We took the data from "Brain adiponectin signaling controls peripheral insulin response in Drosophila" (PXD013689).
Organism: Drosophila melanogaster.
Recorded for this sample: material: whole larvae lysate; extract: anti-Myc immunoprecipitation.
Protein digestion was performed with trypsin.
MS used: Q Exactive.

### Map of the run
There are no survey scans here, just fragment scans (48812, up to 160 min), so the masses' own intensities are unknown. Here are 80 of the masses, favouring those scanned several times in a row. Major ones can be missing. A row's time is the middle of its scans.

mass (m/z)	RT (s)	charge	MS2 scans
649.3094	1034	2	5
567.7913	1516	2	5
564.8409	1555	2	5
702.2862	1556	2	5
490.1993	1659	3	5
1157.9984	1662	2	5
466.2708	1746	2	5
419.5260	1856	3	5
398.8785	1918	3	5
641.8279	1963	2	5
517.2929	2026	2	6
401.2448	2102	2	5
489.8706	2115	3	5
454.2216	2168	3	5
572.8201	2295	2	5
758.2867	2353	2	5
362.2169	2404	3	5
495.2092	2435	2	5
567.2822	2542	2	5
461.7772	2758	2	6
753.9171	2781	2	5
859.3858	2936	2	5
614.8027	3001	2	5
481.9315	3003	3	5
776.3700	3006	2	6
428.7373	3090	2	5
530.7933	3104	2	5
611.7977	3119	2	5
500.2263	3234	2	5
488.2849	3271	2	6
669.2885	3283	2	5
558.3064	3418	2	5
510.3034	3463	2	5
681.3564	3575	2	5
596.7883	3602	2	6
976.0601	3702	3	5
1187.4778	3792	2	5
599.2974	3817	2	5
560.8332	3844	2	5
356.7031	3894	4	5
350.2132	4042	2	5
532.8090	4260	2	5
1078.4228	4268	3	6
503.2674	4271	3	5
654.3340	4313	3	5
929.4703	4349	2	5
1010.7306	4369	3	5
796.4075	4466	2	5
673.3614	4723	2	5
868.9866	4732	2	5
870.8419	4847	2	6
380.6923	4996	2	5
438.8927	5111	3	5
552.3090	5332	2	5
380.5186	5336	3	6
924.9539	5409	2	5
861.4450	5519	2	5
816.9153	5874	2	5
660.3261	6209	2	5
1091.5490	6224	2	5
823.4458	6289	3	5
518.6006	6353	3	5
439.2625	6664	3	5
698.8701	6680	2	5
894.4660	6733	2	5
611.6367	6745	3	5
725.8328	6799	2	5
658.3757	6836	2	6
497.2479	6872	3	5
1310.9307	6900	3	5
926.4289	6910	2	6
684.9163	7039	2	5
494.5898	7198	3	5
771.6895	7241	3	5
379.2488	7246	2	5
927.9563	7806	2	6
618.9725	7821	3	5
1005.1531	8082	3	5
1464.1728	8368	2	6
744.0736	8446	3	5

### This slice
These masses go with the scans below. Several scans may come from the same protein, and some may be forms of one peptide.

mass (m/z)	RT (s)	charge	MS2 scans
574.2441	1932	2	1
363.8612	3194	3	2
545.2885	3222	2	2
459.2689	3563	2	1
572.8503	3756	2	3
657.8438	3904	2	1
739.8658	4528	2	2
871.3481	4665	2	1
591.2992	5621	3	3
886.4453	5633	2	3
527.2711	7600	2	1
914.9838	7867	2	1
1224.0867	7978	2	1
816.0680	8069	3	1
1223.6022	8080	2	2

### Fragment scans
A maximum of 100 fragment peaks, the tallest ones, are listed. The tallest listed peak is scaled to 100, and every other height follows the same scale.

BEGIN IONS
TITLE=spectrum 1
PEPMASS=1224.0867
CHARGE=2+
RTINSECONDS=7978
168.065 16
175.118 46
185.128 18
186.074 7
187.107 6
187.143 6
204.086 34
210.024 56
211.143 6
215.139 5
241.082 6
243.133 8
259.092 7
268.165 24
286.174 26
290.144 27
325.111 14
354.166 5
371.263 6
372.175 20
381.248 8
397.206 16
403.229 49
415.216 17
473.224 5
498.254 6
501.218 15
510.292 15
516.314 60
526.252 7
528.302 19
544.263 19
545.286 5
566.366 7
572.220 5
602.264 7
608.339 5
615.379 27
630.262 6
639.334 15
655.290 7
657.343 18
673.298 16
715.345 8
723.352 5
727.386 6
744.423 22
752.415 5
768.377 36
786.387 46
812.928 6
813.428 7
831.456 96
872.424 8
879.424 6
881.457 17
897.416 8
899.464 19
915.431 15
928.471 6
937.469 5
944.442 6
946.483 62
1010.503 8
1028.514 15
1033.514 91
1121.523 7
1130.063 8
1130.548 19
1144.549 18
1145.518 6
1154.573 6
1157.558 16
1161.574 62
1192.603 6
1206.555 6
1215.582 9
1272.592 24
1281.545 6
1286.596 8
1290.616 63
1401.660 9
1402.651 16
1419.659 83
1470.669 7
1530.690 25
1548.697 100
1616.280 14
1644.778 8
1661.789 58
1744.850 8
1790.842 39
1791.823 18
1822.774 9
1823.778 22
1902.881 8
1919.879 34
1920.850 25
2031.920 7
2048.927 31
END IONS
Peak identities:
- 175.118: y1
- 290.144: y2
- 403.229: y3
- 516.314: y4
- 615.379: y5
- 744.423: y6
- 831.456: y7
- 946.483: y8
- 1033.514: y9
- 1161.574: y10
- 1290.616: y11
- 1419.659: y12
- 1548.697: y13
- 1661.789: y14
- 1790.842: y15
- 1919.879: y16
- 2048.927: y17
- 185.128: b2
- 286.174: b3
- 528.302: b5
- 657.343: b6
- 786.387: b7
- 899.464: b8
- 1028.514: b9
- 1157.558: b10
- 1286.596: b11
- 928.471: y8-H2O
- 1144.549: y10-NH3
- 1272.592: y11-H2O
- 1401.660: y12-H2O
- 1530.690: y13-H2O
- 1644.778: y14-NH3
- 268.165: b3-H2O
- 381.248: b4-H2O
- 510.292: b5-H2O
- 639.334: b6-H2O
- 768.377: b7-H2O
- 881.457: b8-H2O
- 1010.503: b9-H2O
- 1215.582: precursor-NH3²⁺
- 187.143: int. TL-CO
- 215.139: int. TL
- 241.082: int. EE-H2O
- 243.133: int. LE
- 259.092: int. EE
- 354.166: int. LEE-H2O
- 372.175: int. LEE
- 415.216: int. ATLE
- 473.224: int. TLEE
- 501.218: int. LEEE
Rank 1: IATLEEELEEEQSN[Deamidated]SEVLLDR
Posterior probability: 0.99
Next best: none close
Protein: Myosin heavy chain, non-muscle (zip, Q99323)

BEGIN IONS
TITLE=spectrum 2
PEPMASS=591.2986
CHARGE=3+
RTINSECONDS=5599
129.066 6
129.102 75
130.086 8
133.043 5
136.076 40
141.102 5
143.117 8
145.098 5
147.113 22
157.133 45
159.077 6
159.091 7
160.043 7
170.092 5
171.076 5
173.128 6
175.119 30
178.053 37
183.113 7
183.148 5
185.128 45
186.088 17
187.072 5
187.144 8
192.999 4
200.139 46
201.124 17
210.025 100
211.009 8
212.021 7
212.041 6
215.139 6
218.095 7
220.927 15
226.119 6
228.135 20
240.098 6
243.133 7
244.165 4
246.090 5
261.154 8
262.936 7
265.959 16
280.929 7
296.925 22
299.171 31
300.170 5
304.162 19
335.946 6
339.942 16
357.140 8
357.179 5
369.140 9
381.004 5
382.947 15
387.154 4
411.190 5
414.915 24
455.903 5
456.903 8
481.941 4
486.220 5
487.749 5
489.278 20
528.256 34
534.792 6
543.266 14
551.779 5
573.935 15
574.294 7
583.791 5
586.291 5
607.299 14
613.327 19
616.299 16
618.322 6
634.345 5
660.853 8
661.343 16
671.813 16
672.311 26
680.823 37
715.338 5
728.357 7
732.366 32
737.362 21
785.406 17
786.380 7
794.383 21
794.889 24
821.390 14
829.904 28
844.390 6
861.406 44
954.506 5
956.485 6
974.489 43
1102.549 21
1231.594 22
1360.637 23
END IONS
Peak identities:
- 175.119: y1
- 304.162: y2
- 489.278: y4
- 618.322: y5
- 732.366: y6
- 861.406: y7
- 974.489: y8
- 487.749: y8²⁺
- 1102.549: y9
- 551.779: y9²⁺
- 1231.594: y10
- 616.299: y10²⁺
- 1360.637: y11
- 680.823: y11²⁺
- 737.362: y12²⁺
- 794.383: y13²⁺
- 829.904: y14²⁺
- 185.128: b2
- 299.171: b3
- 715.338: y6-NH3
- 956.485: y8-H2O
- 543.266: y9-NH3²⁺
- 607.299: y10-H2O²⁺
- 671.813: y11-H2O²⁺
- 672.311: y11-NH3²⁺
- 728.357: y12-H2O²⁺
- 821.390: y14-NH3²⁺
- 157.133: a2
- 159.077: int. EG-CO
- 186.088: int. AN
- 187.072: int. EG
- 200.139: int. NL-CO
- 215.139: int. LE-CO
- 228.135: int. NL
- 243.133: int. LE
- 357.179: int. NLE
- 369.140: int. EEQ-H2O
- 387.154: int. EEQ
- 486.220: int. NLEE
- 794.889: y13²⁺+i
Rank 1: IANLEEQLENEGKER
Posterior probability: 0.99
Next best: none close
Protein: Myosin heavy chain, non-muscle (zip, Q99323)

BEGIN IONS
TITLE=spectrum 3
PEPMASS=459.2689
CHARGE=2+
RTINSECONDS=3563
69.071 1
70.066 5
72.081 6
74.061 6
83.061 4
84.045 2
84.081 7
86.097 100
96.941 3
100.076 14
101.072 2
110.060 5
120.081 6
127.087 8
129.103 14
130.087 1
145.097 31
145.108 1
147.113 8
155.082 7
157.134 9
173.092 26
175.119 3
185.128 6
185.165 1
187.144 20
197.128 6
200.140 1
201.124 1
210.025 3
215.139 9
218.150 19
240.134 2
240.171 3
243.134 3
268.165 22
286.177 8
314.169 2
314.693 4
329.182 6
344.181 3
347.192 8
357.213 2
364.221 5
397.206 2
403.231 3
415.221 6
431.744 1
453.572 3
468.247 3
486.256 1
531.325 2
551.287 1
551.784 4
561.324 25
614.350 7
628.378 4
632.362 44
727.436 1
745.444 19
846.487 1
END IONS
Peak identities:
- 147.113: y1
- 218.150: y2
- 347.192: y3
- 561.324: y5
- 632.362: y6
- 745.444: y7
- 846.487: y8
- 173.092: b2
- 286.177: b3
- 357.213: b4
- 129.103: y1-H2O
- 130.087: y1-NH3
- 200.140: y2-H2O
- 201.124: y2-NH3
- 329.182: y3-H2O
- 614.350: y6-H2O
- 727.436: y7-H2O
- 364.221: y7-H2O²⁺
- 155.082: b2-H2O
- 268.165: b3-H2O
- 145.097: a2
- 157.134: int. IA-CO
- 185.128: int. IA
- 187.144: int. TI-CO
- 197.128: int. TI-H2O
- 215.139: int. TI
- 243.134: int. LE
- 314.169: int. LEA
- 344.181: int. TLE
- 415.221: int. ATLE
- 74.061: imm T
- 84.045: imm E-H2O
- 84.081: imm K-NH3
- 86.097: imm L/I
Rank 1: ATIATLEAK
Posterior probability: 0.99
Next best: none close
Protein: Myosin heavy chain, non-muscle (zip, Q99323)

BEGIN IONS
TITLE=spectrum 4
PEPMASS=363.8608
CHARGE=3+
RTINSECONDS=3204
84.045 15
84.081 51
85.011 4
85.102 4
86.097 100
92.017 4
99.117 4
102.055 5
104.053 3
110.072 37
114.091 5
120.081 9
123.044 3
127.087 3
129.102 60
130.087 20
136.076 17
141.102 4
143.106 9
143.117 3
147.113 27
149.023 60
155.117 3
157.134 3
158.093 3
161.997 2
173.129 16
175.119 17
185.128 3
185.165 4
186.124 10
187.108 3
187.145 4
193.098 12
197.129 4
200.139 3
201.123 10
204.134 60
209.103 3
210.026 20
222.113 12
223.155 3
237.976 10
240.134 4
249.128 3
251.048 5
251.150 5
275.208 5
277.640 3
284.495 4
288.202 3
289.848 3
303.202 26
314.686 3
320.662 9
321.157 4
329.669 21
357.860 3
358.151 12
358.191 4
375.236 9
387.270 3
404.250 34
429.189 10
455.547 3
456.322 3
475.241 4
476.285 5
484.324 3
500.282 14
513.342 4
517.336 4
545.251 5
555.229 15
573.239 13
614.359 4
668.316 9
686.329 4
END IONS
Peak identities:
- 147.113: y1
- 204.134: y2
- 303.202: y3
- 404.250: y4
- 517.336: y5
- 358.151: b3
- 429.189: b4
- 573.239: b6
- 686.329: b7
- 129.102: y1-H2O
- 130.087: y1-NH3
- 186.124: y2-H2O
- 187.108: y2-NH3
- 555.229: b6-H2O
- 668.316: b7-H2O
- 193.098: a2
- 545.251: a6
- 357.860: precursor-H2O³⁺
- 358.191: precursor-NH3³⁺
- 173.129: int. SL-CO
- 201.123: int. SL
- 209.103: int. HA
- 84.081: imm K-NH3
- 86.097: imm L/I
- 110.072: imm H
- 136.076: imm Y
Rank 1: GYHAGSLTVGK
Posterior probability: 0.99
Next best: none close
Protein: TA01985p (CG31086-RA, D2NUI1)

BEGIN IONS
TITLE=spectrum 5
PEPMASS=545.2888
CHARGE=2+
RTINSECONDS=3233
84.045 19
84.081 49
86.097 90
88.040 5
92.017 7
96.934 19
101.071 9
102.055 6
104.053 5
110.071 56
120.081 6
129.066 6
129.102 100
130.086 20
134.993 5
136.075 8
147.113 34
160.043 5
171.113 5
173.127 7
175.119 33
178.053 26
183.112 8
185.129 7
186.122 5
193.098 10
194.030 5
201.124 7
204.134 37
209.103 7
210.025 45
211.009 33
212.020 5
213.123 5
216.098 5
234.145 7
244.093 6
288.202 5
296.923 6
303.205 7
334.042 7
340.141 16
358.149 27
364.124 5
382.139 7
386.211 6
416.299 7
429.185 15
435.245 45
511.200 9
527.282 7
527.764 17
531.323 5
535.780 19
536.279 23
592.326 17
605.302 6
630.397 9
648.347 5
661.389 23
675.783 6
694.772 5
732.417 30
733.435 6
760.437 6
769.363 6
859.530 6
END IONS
The same neutral mass as scan 4, in a different charge state and at about the same time. Shared peaks include that scan's b3, b4, y1, y2 and y3.
Peak identities:
- 147.113: y1
- 204.134: y2
- 303.205: y3
- 661.389: y7
- 732.417: y8
- 435.245: y9²⁺
- 358.149: b3
- 429.185: b4
- 129.102: y1-H2O
- 130.086: y1-NH3
- 186.122: y2-H2O
- 340.141: b3-H2O
- 769.363: b8-H2O
- 193.098: a2
- 536.279: precursor-H2O²⁺
- 101.071: int. AG-CO
- 129.066: int. AG
- 173.127: int. SL-CO
- 183.112: int. SL-H2O
- 201.124: int. SL
- 209.103: int. HA
- 216.098: int. AGS
- 84.081: imm K-NH3
- 86.097: imm L/I
- 110.071: imm H
- 136.075: imm Y
Rank 1: GYHAGSLTVGK
Posterior probability: 0.99
Next best: none close
Protein: TA01985p (CG31086-RA, D2NUI1)

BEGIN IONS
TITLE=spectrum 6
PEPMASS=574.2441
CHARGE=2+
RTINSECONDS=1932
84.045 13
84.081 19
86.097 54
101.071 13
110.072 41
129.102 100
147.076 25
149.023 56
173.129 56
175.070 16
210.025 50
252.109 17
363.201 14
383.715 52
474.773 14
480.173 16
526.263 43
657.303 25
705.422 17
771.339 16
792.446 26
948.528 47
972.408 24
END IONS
Peak identities:
- 363.201: y3
- 526.263: y4
- 657.303: y5
- 771.339: y6
- 972.408: y8
- 175.070: b2
- 147.076: a2
Rank 1: SSSNNMYSTR isolated at M+1
Posterior probability: 0.90
Next best: none close
Protein: non-specific serine/threonine protein kinase (gish, A0A0B4KHL4)

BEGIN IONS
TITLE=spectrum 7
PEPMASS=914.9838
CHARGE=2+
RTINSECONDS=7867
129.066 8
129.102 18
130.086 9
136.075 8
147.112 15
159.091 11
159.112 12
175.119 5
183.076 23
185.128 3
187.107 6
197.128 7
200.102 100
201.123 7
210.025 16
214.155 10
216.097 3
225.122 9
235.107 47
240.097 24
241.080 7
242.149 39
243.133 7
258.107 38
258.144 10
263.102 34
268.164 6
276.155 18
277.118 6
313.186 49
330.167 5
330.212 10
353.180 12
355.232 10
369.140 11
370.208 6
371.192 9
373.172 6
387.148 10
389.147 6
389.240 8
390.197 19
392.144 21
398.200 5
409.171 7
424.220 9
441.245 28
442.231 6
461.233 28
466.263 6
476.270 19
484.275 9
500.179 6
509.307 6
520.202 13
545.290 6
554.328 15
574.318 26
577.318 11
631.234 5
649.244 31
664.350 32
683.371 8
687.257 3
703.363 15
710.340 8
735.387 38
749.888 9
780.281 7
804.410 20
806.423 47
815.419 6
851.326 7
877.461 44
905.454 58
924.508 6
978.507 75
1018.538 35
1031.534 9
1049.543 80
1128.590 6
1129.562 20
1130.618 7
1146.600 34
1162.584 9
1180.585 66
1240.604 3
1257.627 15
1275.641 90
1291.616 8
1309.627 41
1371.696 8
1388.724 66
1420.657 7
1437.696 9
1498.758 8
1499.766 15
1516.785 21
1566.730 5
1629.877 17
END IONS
Peak identities:
- 147.112: y1
- 276.155: y2
- 390.197: y3
- 461.233: y4
- 574.318: y5
- 703.363: y6
- 804.410: y7
- 905.454: y8
- 1018.538: y9
- 1146.600: y10
- 1275.641: y11
- 1388.724: y12
- 1516.785: y13
- 1629.877: y14
- 200.102: b2
- 313.186: b3
- 441.245: b4
- 554.328: b5
- 683.371: b6
- 924.508: b8
- 129.102: y1-H2O
- 130.086: y1-NH3
- 258.144: y2-H2O
- 373.172: y3-NH3
- 1128.590: y10-H2O
- 1129.562: y10-NH3
- 1257.627: y11-H2O
- 1371.696: y12-NH3
- 1499.766: y13-NH3
- 749.888: y13-H2O²⁺
- 806.423: y14-H2O²⁺
- 183.076: b2-NH3
- 424.220: b4-NH3
- 185.128: int. LA
- 214.155: int. QL-CO
- 225.122: int. IE-H2O
- 240.097: int. EQ-H2O
- 242.149: int. QL
- 243.133: int. IE
- 258.107: int. EQ
- 353.180: int. QIE-H2O
- 355.232: int. LQI
- 370.208: int. QLQ
- 371.192: int. QIE
- 484.275: int. LQIE
Rank 1: AQLQIEQLTTELANEK
Posterior probability: 0.99
Next best: none close
Protein: Myosin heavy chain, non-muscle (zip, Q99323)

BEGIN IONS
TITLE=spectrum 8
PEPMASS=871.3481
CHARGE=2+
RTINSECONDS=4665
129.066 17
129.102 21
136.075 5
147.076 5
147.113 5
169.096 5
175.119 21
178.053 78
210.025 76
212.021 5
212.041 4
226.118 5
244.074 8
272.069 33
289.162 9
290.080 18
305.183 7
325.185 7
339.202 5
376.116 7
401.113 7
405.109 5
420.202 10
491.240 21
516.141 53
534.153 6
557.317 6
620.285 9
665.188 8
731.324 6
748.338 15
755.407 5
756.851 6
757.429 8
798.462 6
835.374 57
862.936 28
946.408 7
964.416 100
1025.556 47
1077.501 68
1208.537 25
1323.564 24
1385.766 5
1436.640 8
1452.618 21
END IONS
Peak identities:
- 175.119: y1
- 289.162: y2
- 420.202: y3
- 491.240: y4
- 620.285: y5
- 748.338: y6
- 835.374: y7
- 964.416: y8
- 1077.501: y9
- 1208.537: y10
- 1323.564: y11
- 1452.618: y12
- 290.080: b2
- 534.153: b4
- 665.188: b5
- 731.324: y6-NH3
- 946.408: y8-H2O
- 272.069: b2-H2O
- 401.113: b3-H2O
- 516.141: b4-H2O
- 376.116: int. EDM
- 405.109: int. C[Carbamidomethyl]ED
Rank 1: EC[Carbamidomethyl]EDMIESQEAMNR
Posterior probability: 0.99
Next best: none close
Protein: Myosin heavy chain, non-muscle (zip, Q99323)

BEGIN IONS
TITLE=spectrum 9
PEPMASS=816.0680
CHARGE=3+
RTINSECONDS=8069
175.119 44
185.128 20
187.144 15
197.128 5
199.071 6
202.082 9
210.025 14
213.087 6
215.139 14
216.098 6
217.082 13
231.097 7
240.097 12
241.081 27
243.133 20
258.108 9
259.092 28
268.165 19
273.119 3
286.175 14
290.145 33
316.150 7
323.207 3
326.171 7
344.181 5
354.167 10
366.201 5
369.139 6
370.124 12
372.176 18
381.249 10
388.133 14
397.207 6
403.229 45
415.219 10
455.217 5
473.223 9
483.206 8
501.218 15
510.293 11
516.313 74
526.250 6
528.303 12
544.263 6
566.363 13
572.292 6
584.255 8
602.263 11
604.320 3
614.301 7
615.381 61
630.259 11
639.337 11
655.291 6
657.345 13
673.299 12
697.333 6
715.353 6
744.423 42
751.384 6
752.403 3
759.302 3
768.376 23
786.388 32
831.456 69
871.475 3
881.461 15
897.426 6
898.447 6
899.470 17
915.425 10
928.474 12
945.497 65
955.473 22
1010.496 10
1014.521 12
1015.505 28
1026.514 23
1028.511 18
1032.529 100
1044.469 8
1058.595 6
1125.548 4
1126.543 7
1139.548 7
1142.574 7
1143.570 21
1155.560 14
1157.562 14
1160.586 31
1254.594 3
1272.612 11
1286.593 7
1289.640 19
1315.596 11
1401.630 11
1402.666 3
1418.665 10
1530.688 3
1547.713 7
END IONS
Compared with scan 1, this peptide measures about 0.98 Da lighter. Shared peaks include scan 1's b11, y1, y2, y3, y4, y5, y6 and y7. Moved by the same mass: that scan's y8 to 945.497, y9 to 1032.529, y10 to 1160.586, y11 to 1289.640, y12 to 1418.665.
Peak identities:
- 175.119: y1
- 290.145: y2
- 403.229: y3
- 516.313: y4
- 615.381: y5
- 744.423: y6
- 831.456: y7
- 945.497: y8
- 1032.529: y9
- 1160.586: y10
- 1289.640: y11
- 1418.665: y12
- 1547.713: y13
- 185.128: b2
- 286.175: b3
- 528.303: b5
- 657.345: b6
- 786.388: b7
- 899.470: b8
- 1028.511: b9
- 1157.562: b10
- 1286.593: b11
- 273.119: y2-NH3
- 928.474: y8-NH3
- 1014.521: y9-H2O
- 1015.505: y9-NH3
- 1142.574: y10-H2O
- 1143.570: y10-NH3
- 1272.612: y11-NH3
- 1530.688: y13-NH3
- 268.165: b3-H2O
- 381.249: b4-H2O
- 510.293: b5-H2O
- 639.337: b6-H2O
- 768.376: b7-H2O
- 881.461: b8-H2O
- 1010.496: b9-H2O
- 1139.548: b10-H2O
- 871.475: a8
- 187.144: int. TL-CO
- 197.128: int. TL-H2O
- 199.071: int. SE-H2O
- 202.082: int. SN
- 215.139: int. TL
- 216.098: int. QS
- 217.082: int. SE
- 231.097: int. EE-CO
- 240.097: int. EQ-H2O
- 241.081: int. EE-H2O
- 243.133: int. LE
- 258.108: int. EQ
- 259.092: int. EE
- 316.150: int. SEV
- 326.171: int. TLE-H2O
- 344.181: int. TLE
- 354.167: int. LEE-H2O
- 370.124: int. EEE-H2O
- 372.176: int. LEE
- 388.133: int. EEE
- 415.219: int. ATLE
- 473.223: int. TLEE
- 501.218: int. LEEE
Rank 1: IATLEEELEEEQSNSEVLLDR
Posterior probability: 0.99
Next best: none close
Protein: Myosin heavy chain, non-muscle (zip, Q99323)

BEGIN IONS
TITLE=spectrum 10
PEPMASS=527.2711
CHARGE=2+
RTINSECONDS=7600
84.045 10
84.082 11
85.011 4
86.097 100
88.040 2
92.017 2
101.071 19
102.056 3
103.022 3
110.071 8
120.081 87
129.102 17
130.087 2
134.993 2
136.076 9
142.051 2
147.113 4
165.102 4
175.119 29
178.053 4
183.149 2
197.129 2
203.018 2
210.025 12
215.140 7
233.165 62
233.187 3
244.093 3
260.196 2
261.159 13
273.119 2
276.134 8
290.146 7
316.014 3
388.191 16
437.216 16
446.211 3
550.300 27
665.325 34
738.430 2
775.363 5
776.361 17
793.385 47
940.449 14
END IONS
Peak identities:
- 175.119: y1
- 290.146: y2
- 437.216: y3
- 550.300: y4
- 665.325: y5
- 793.385: y6
- 940.449: y7
- 261.159: b2
- 273.119: y2-NH3
- 776.361: y6-NH3
- 388.191: y6-H2O²⁺
- 233.165: a2
- 244.093: int. QD
- 276.134: int. FQ
- 84.045: imm Q-NH3
- 86.097: imm L/I
- 88.040: imm D
- 101.071: imm Q
- 120.081: imm F
Rank 1: LFQDLFDR
Posterior probability: 0.99
Next best: none close
Protein: non-specific serine/threonine protein kinase (gish, A0A0B4KHL4)

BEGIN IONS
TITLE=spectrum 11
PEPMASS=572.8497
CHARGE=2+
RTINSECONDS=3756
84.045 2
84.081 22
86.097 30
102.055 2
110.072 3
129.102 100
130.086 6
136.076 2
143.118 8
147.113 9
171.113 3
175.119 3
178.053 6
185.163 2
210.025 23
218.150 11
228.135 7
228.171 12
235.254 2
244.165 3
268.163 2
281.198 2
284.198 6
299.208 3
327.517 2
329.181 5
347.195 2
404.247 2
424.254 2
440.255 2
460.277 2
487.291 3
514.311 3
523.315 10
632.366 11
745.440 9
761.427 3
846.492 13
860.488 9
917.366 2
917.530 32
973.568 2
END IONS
Compared with scan 3, the neutral mass is about 227.16 Da heavier. Shared peaks include that scan's y1, y2, y3, y6, y7 and y8.
Peak identities:
- 147.113: y1
- 218.150: y2
- 347.195: y3
- 460.277: y4
- 632.366: y6
- 745.440: y7
- 846.492: y8
- 917.530: y9
- 523.315: y10²⁺
- 228.171: b2
- 299.208: b3
- 129.102: y1-H2O
- 130.086: y1-NH3
- 329.181: y3-H2O
- 514.311: y10-H2O²⁺
- 281.198: b3-H2O
- 84.045: imm E-H2O
- 84.081: imm K-NH3
- 86.097: imm L/I
- 102.055: imm E
Rank 1: VKATIATLEAK
Posterior probability: 0.99
Next best: none close
Protein: Myosin heavy chain, non-muscle (zip, Q99323)

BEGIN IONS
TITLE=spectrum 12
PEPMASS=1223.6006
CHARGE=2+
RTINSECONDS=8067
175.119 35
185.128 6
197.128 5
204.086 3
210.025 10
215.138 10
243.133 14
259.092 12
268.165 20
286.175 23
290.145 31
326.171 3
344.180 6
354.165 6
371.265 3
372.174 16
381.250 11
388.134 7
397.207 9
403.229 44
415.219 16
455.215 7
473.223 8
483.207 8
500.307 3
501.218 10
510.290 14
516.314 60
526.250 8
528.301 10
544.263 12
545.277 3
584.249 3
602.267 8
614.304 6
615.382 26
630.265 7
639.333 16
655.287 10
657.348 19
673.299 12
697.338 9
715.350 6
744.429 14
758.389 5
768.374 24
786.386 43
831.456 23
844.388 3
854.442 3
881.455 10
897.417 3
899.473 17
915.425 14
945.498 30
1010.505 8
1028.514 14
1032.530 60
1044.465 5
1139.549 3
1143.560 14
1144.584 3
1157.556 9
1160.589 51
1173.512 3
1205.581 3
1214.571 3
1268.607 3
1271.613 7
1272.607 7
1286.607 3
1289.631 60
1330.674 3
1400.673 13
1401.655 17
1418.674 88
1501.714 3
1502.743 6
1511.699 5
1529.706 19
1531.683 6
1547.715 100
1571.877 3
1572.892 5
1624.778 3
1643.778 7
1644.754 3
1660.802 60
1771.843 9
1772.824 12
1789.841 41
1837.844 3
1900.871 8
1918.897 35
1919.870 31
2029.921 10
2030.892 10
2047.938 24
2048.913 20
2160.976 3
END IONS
The same neutral mass as scan 9, at another charge and at about the same time. Shared peaks include scan 9's y6, y7, y8, y9, y10, y11, y12 and y13.
Peak identities:
- 175.119: y1
- 290.145: y2
- 403.229: y3
- 516.314: y4
- 615.382: y5
- 744.429: y6
- 831.456: y7
- 945.498: y8
- 1032.530: y9
- 1160.589: y10
- 1289.631: y11
- 1418.674: y12
- 1547.715: y13
- 1660.802: y14
- 1789.841: y15
- 1918.897: y16
- 2047.938: y17
- 185.128: b2
- 286.175: b3
- 528.301: b5
- 657.348: b6
- 786.386: b7
- 899.473: b8
- 1028.514: b9
- 1157.556: b10
- 1286.607: b11
- 1143.560: y10-NH3
- 1271.613: y11-H2O
- 1272.607: y11-NH3
- 1400.673: y12-H2O
- 1401.655: y12-NH3
- 1529.706: y13-H2O
- 1643.778: y14-NH3
- 1771.843: y15-H2O
- 1772.824: y15-NH3
- 1900.871: y16-H2O
- 2029.921: y17-H2O
- 2030.892: y17-NH3
- 268.165: b3-H2O
- 381.250: b4-H2O
- 510.290: b5-H2O
- 639.333: b6-H2O
- 768.374: b7-H2O
- 881.455: b8-H2O
- 1010.505: b9-H2O
- 1139.549: b10-H2O
- 500.307: a5
- 758.389: a7
- 197.128: int. TL-H2O
- 215.138: int. TL
- 243.133: int. LE
- 259.092: int. EE
- 326.171: int. TLE-H2O
- 344.180: int. TLE
- 354.165: int. LEE-H2O
- 372.174: int. LEE
- 388.134: int. EEE
- 415.219: int. ATLE
- 473.223: int. TLEE
- 501.218: int. LEEE
Rank 1: IATLEEELEEEQSNSEVLLDR
Posterior probability: 0.99
Next best: none close
Protein: Myosin heavy chain, non-muscle (zip, Q99323)

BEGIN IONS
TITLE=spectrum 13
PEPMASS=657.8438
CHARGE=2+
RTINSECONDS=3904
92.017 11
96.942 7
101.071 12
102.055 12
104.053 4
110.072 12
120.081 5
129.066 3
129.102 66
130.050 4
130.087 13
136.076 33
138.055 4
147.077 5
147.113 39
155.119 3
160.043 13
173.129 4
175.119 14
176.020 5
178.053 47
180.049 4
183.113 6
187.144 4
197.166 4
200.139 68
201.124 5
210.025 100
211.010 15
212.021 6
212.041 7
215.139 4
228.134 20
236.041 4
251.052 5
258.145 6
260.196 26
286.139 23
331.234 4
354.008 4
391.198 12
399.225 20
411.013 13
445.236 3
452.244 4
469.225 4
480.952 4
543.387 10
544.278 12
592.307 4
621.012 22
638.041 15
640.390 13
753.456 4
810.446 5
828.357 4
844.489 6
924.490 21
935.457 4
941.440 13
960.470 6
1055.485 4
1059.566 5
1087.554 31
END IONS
Peak identities:
- 147.113: y1
- 260.196: y2
- 331.234: y3
- 810.446: y7
- 924.490: y8
- 1087.554: y9
- 544.278: y9²⁺
- 228.134: b2
- 391.198: b3
- 1055.485: b9
- 129.102: y1-H2O
- 130.087: y1-NH3
- 592.307: y10-NH3²⁺
- 200.139: a2
- 102.055: imm E
- 110.072: imm H
- 136.076: imm Y
Rank 1: NLYNNEHVAIK
Posterior probability: 0.99
Next best: none close
Protein: non-specific serine/threonine protein kinase (gish, A0A0B4KHL4)

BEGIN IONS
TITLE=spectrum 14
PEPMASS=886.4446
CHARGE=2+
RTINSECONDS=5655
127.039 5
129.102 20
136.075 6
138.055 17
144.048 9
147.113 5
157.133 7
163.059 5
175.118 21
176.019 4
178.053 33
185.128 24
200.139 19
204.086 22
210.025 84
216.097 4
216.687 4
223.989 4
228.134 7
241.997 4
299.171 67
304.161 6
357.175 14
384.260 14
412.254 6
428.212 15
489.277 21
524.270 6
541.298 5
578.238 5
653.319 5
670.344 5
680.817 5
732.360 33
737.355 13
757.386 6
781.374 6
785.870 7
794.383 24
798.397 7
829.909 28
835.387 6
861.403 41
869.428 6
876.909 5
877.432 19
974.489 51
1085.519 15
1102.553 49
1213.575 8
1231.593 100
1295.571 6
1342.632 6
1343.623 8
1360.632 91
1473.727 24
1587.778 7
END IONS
Same neutral mass as scan 2, at another charge. Recurring here: scan 2's y8, y9, y10, y11, y11²⁺, y12²⁺, y13²⁺ and y14²⁺.
Peak identities:
- 175.118: y1
- 304.161: y2
- 489.277: y4
- 732.360: y6
- 861.403: y7
- 974.489: y8
- 1102.553: y9
- 1231.593: y10
- 1360.632: y11
- 680.817: y11²⁺
- 1473.727: y12
- 737.355: y12²⁺
- 1587.778: y13
- 794.383: y13²⁺
- 829.909: y14²⁺
- 185.128: b2
- 299.171: b3
- 412.254: b4
- 541.298: b5
- 670.344: b6
- 798.397: b7
- 1085.519: y9-NH3
- 1213.575: y10-H2O
- 1342.632: y11-H2O
- 1343.623: y11-NH3
- 785.870: y13-NH3²⁺
- 524.270: b5-NH3
- 653.319: b6-NH3
- 781.374: b7-NH3
- 157.133: a2
- 384.260: a4
- 877.432: precursor-H2O²⁺
- 200.139: int. NL-CO
- 228.134: int. NL
- 357.175: int. NLE
- 428.212: int. ANLE
Rank 1: IANLEEQLENEGKER
Posterior probability: 0.99
Next best: none close
Protein: Myosin heavy chain, non-muscle (zip, Q99323)

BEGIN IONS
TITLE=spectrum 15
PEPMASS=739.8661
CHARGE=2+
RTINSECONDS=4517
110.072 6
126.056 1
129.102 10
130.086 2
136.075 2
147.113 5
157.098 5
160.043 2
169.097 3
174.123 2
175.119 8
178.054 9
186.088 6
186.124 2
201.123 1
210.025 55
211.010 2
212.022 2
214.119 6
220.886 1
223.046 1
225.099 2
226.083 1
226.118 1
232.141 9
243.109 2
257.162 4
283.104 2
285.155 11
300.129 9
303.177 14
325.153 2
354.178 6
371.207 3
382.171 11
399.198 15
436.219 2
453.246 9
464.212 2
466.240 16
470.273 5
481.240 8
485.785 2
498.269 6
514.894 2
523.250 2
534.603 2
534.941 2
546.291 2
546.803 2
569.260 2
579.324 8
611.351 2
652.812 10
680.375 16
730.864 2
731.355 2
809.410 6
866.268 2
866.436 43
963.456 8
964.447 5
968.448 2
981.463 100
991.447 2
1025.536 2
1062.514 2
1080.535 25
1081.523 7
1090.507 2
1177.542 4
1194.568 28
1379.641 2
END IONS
Peak identities:
- 175.119: y1
- 232.141: y2
- 303.177: y3
- 466.240: y4
- 579.324: y5
- 680.375: y6
- 809.410: y7
- 866.436: y8
- 981.463: y9
- 1080.535: y10
- 1194.568: y11
- 1379.641: y13
- 157.098: b2
- 285.155: b3
- 399.198: b4
- 498.269: b5
- 963.456: y9-H2O
- 964.447: y9-NH3
- 1062.514: y10-H2O
- 1177.542: y11-NH3
- 652.812: y12-H2O²⁺
- 382.171: b4-NH3
- 481.240: b5-NH3
- 129.102: a2
- 257.162: a3
- 470.273: a5
- 730.864: precursor-H2O²⁺
- 731.355: precursor-NH3²⁺
- 186.088: int. GQ
- 186.124: int. NV-CO
- 214.119: int. NV
- 243.109: int. QN
- 300.129: int. GQN
- 136.075: imm Y
Rank 1: VGQNVDGETLYAGR
Posterior probability: 0.99
Next best: none close
Protein: TA01985p (CG31086-RA, D2NUI1)

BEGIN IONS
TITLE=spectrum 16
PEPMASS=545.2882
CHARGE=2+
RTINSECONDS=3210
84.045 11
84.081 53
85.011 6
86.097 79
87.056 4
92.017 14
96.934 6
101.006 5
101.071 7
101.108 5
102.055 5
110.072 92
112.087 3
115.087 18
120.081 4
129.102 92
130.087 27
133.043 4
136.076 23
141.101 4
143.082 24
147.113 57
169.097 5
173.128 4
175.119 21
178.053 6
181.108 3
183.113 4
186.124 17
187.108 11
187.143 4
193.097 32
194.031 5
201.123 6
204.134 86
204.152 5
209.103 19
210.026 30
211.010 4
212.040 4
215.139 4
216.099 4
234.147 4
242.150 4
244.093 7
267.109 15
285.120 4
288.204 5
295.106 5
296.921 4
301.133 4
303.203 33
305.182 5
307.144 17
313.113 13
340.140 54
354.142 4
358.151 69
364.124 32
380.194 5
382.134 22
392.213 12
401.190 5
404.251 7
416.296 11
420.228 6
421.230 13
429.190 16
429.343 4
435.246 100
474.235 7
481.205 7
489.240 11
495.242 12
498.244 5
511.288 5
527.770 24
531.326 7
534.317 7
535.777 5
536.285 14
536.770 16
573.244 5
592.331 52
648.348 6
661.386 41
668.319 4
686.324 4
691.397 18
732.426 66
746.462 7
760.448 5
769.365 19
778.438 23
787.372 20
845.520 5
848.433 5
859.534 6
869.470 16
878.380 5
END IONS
Same precursor as scan 5 and at about the same time. Recurring here: scan 5's b3, b4, y1, y2, y3, y7, y8 and y9²⁺.
Peak identities:
- 147.113: y1
- 204.134: y2
- 303.203: y3
- 404.251: y4
- 661.386: y7
- 732.426: y8
- 435.246: y9²⁺
- 358.151: b3
- 429.190: b4
- 573.244: b6
- 686.324: b7
- 787.372: b8
- 129.102: y1-H2O
- 130.087: y1-NH3
- 186.124: y2-H2O
- 187.108: y2-NH3
- 340.140: b3-H2O
- 668.319: b7-H2O
- 769.365: b8-H2O
- 193.097: a2
- 401.190: a4
- 536.285: precursor-H2O²⁺
- 536.770: precursor-NH3²⁺
- 173.128: int. SL-CO
- 181.108: int. HA-CO
- 183.113: int. SL-H2O
- 187.143: int. LT-CO
- 201.123: int. SL
- 209.103: int. HA
- 215.139: int. LT
- 216.099: int. AGS
- 84.081: imm K-NH3
- 86.097: imm L/I
- 101.108: imm K
- 110.072: imm H
- 136.076: imm Y
Rank 1: GYHAGSLTVGK
Posterior probability: 0.99
Next best: none close
Protein: TA01985p (CG31086-RA, D2NUI1)

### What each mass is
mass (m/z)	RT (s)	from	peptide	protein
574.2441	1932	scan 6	SSSNNMYSTR isolated at M+1	gish
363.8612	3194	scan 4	GYHAGSLTVGK	TA01985p (D2NUI1)
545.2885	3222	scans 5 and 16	GYHAGSLTVGK	TA01985p (D2NUI1)
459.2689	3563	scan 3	ATIATLEAK	zip
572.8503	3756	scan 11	VKATIATLEAK	zip
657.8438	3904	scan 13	NLYNNEHVAIK	gish
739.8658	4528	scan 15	VGQNVDGETLYAGR	TA01985p (D2NUI1)
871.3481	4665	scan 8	EC[Carbamidomethyl]EDMIESQEAMNR	zip
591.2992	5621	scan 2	IANLEEQLENEGKER	zip
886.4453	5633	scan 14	IANLEEQLENEGKER	zip
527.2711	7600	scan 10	LFQDLFDR	gish
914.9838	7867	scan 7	AQLQIEQLTTELANEK	zip
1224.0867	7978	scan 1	IATLEEELEEEQSN[Deamidated]SEVLLDR	zip
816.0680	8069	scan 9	IATLEEELEEEQSNSEVLLDR	zip
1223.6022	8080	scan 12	IATLEEELEEEQSNSEVLLDR	zip

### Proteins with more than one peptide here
- Scans 1, 2, 3, 7, 8, 9, 11, 12 and 14: 6 peptides of Myosin heavy chain, non-muscle (zip, Q99323). These scans cover residues 1822-1842, 1846-1861, 1896-1921 and 1990-2003 of its 2057 residues.
- Scans 4, 5, 15 and 16: 2 peptides of TA01985p (CG31086-RA, D2NUI1). These scans cover residues 100-124 of its 156 residues.
- Scans 6, 10 and 13: 3 peptides of non-specific serine/threonine protein kinase (gish, A0A0B4KHL4). These scans cover residues 37-46, 81-91 and 333-340 of its 537 residues.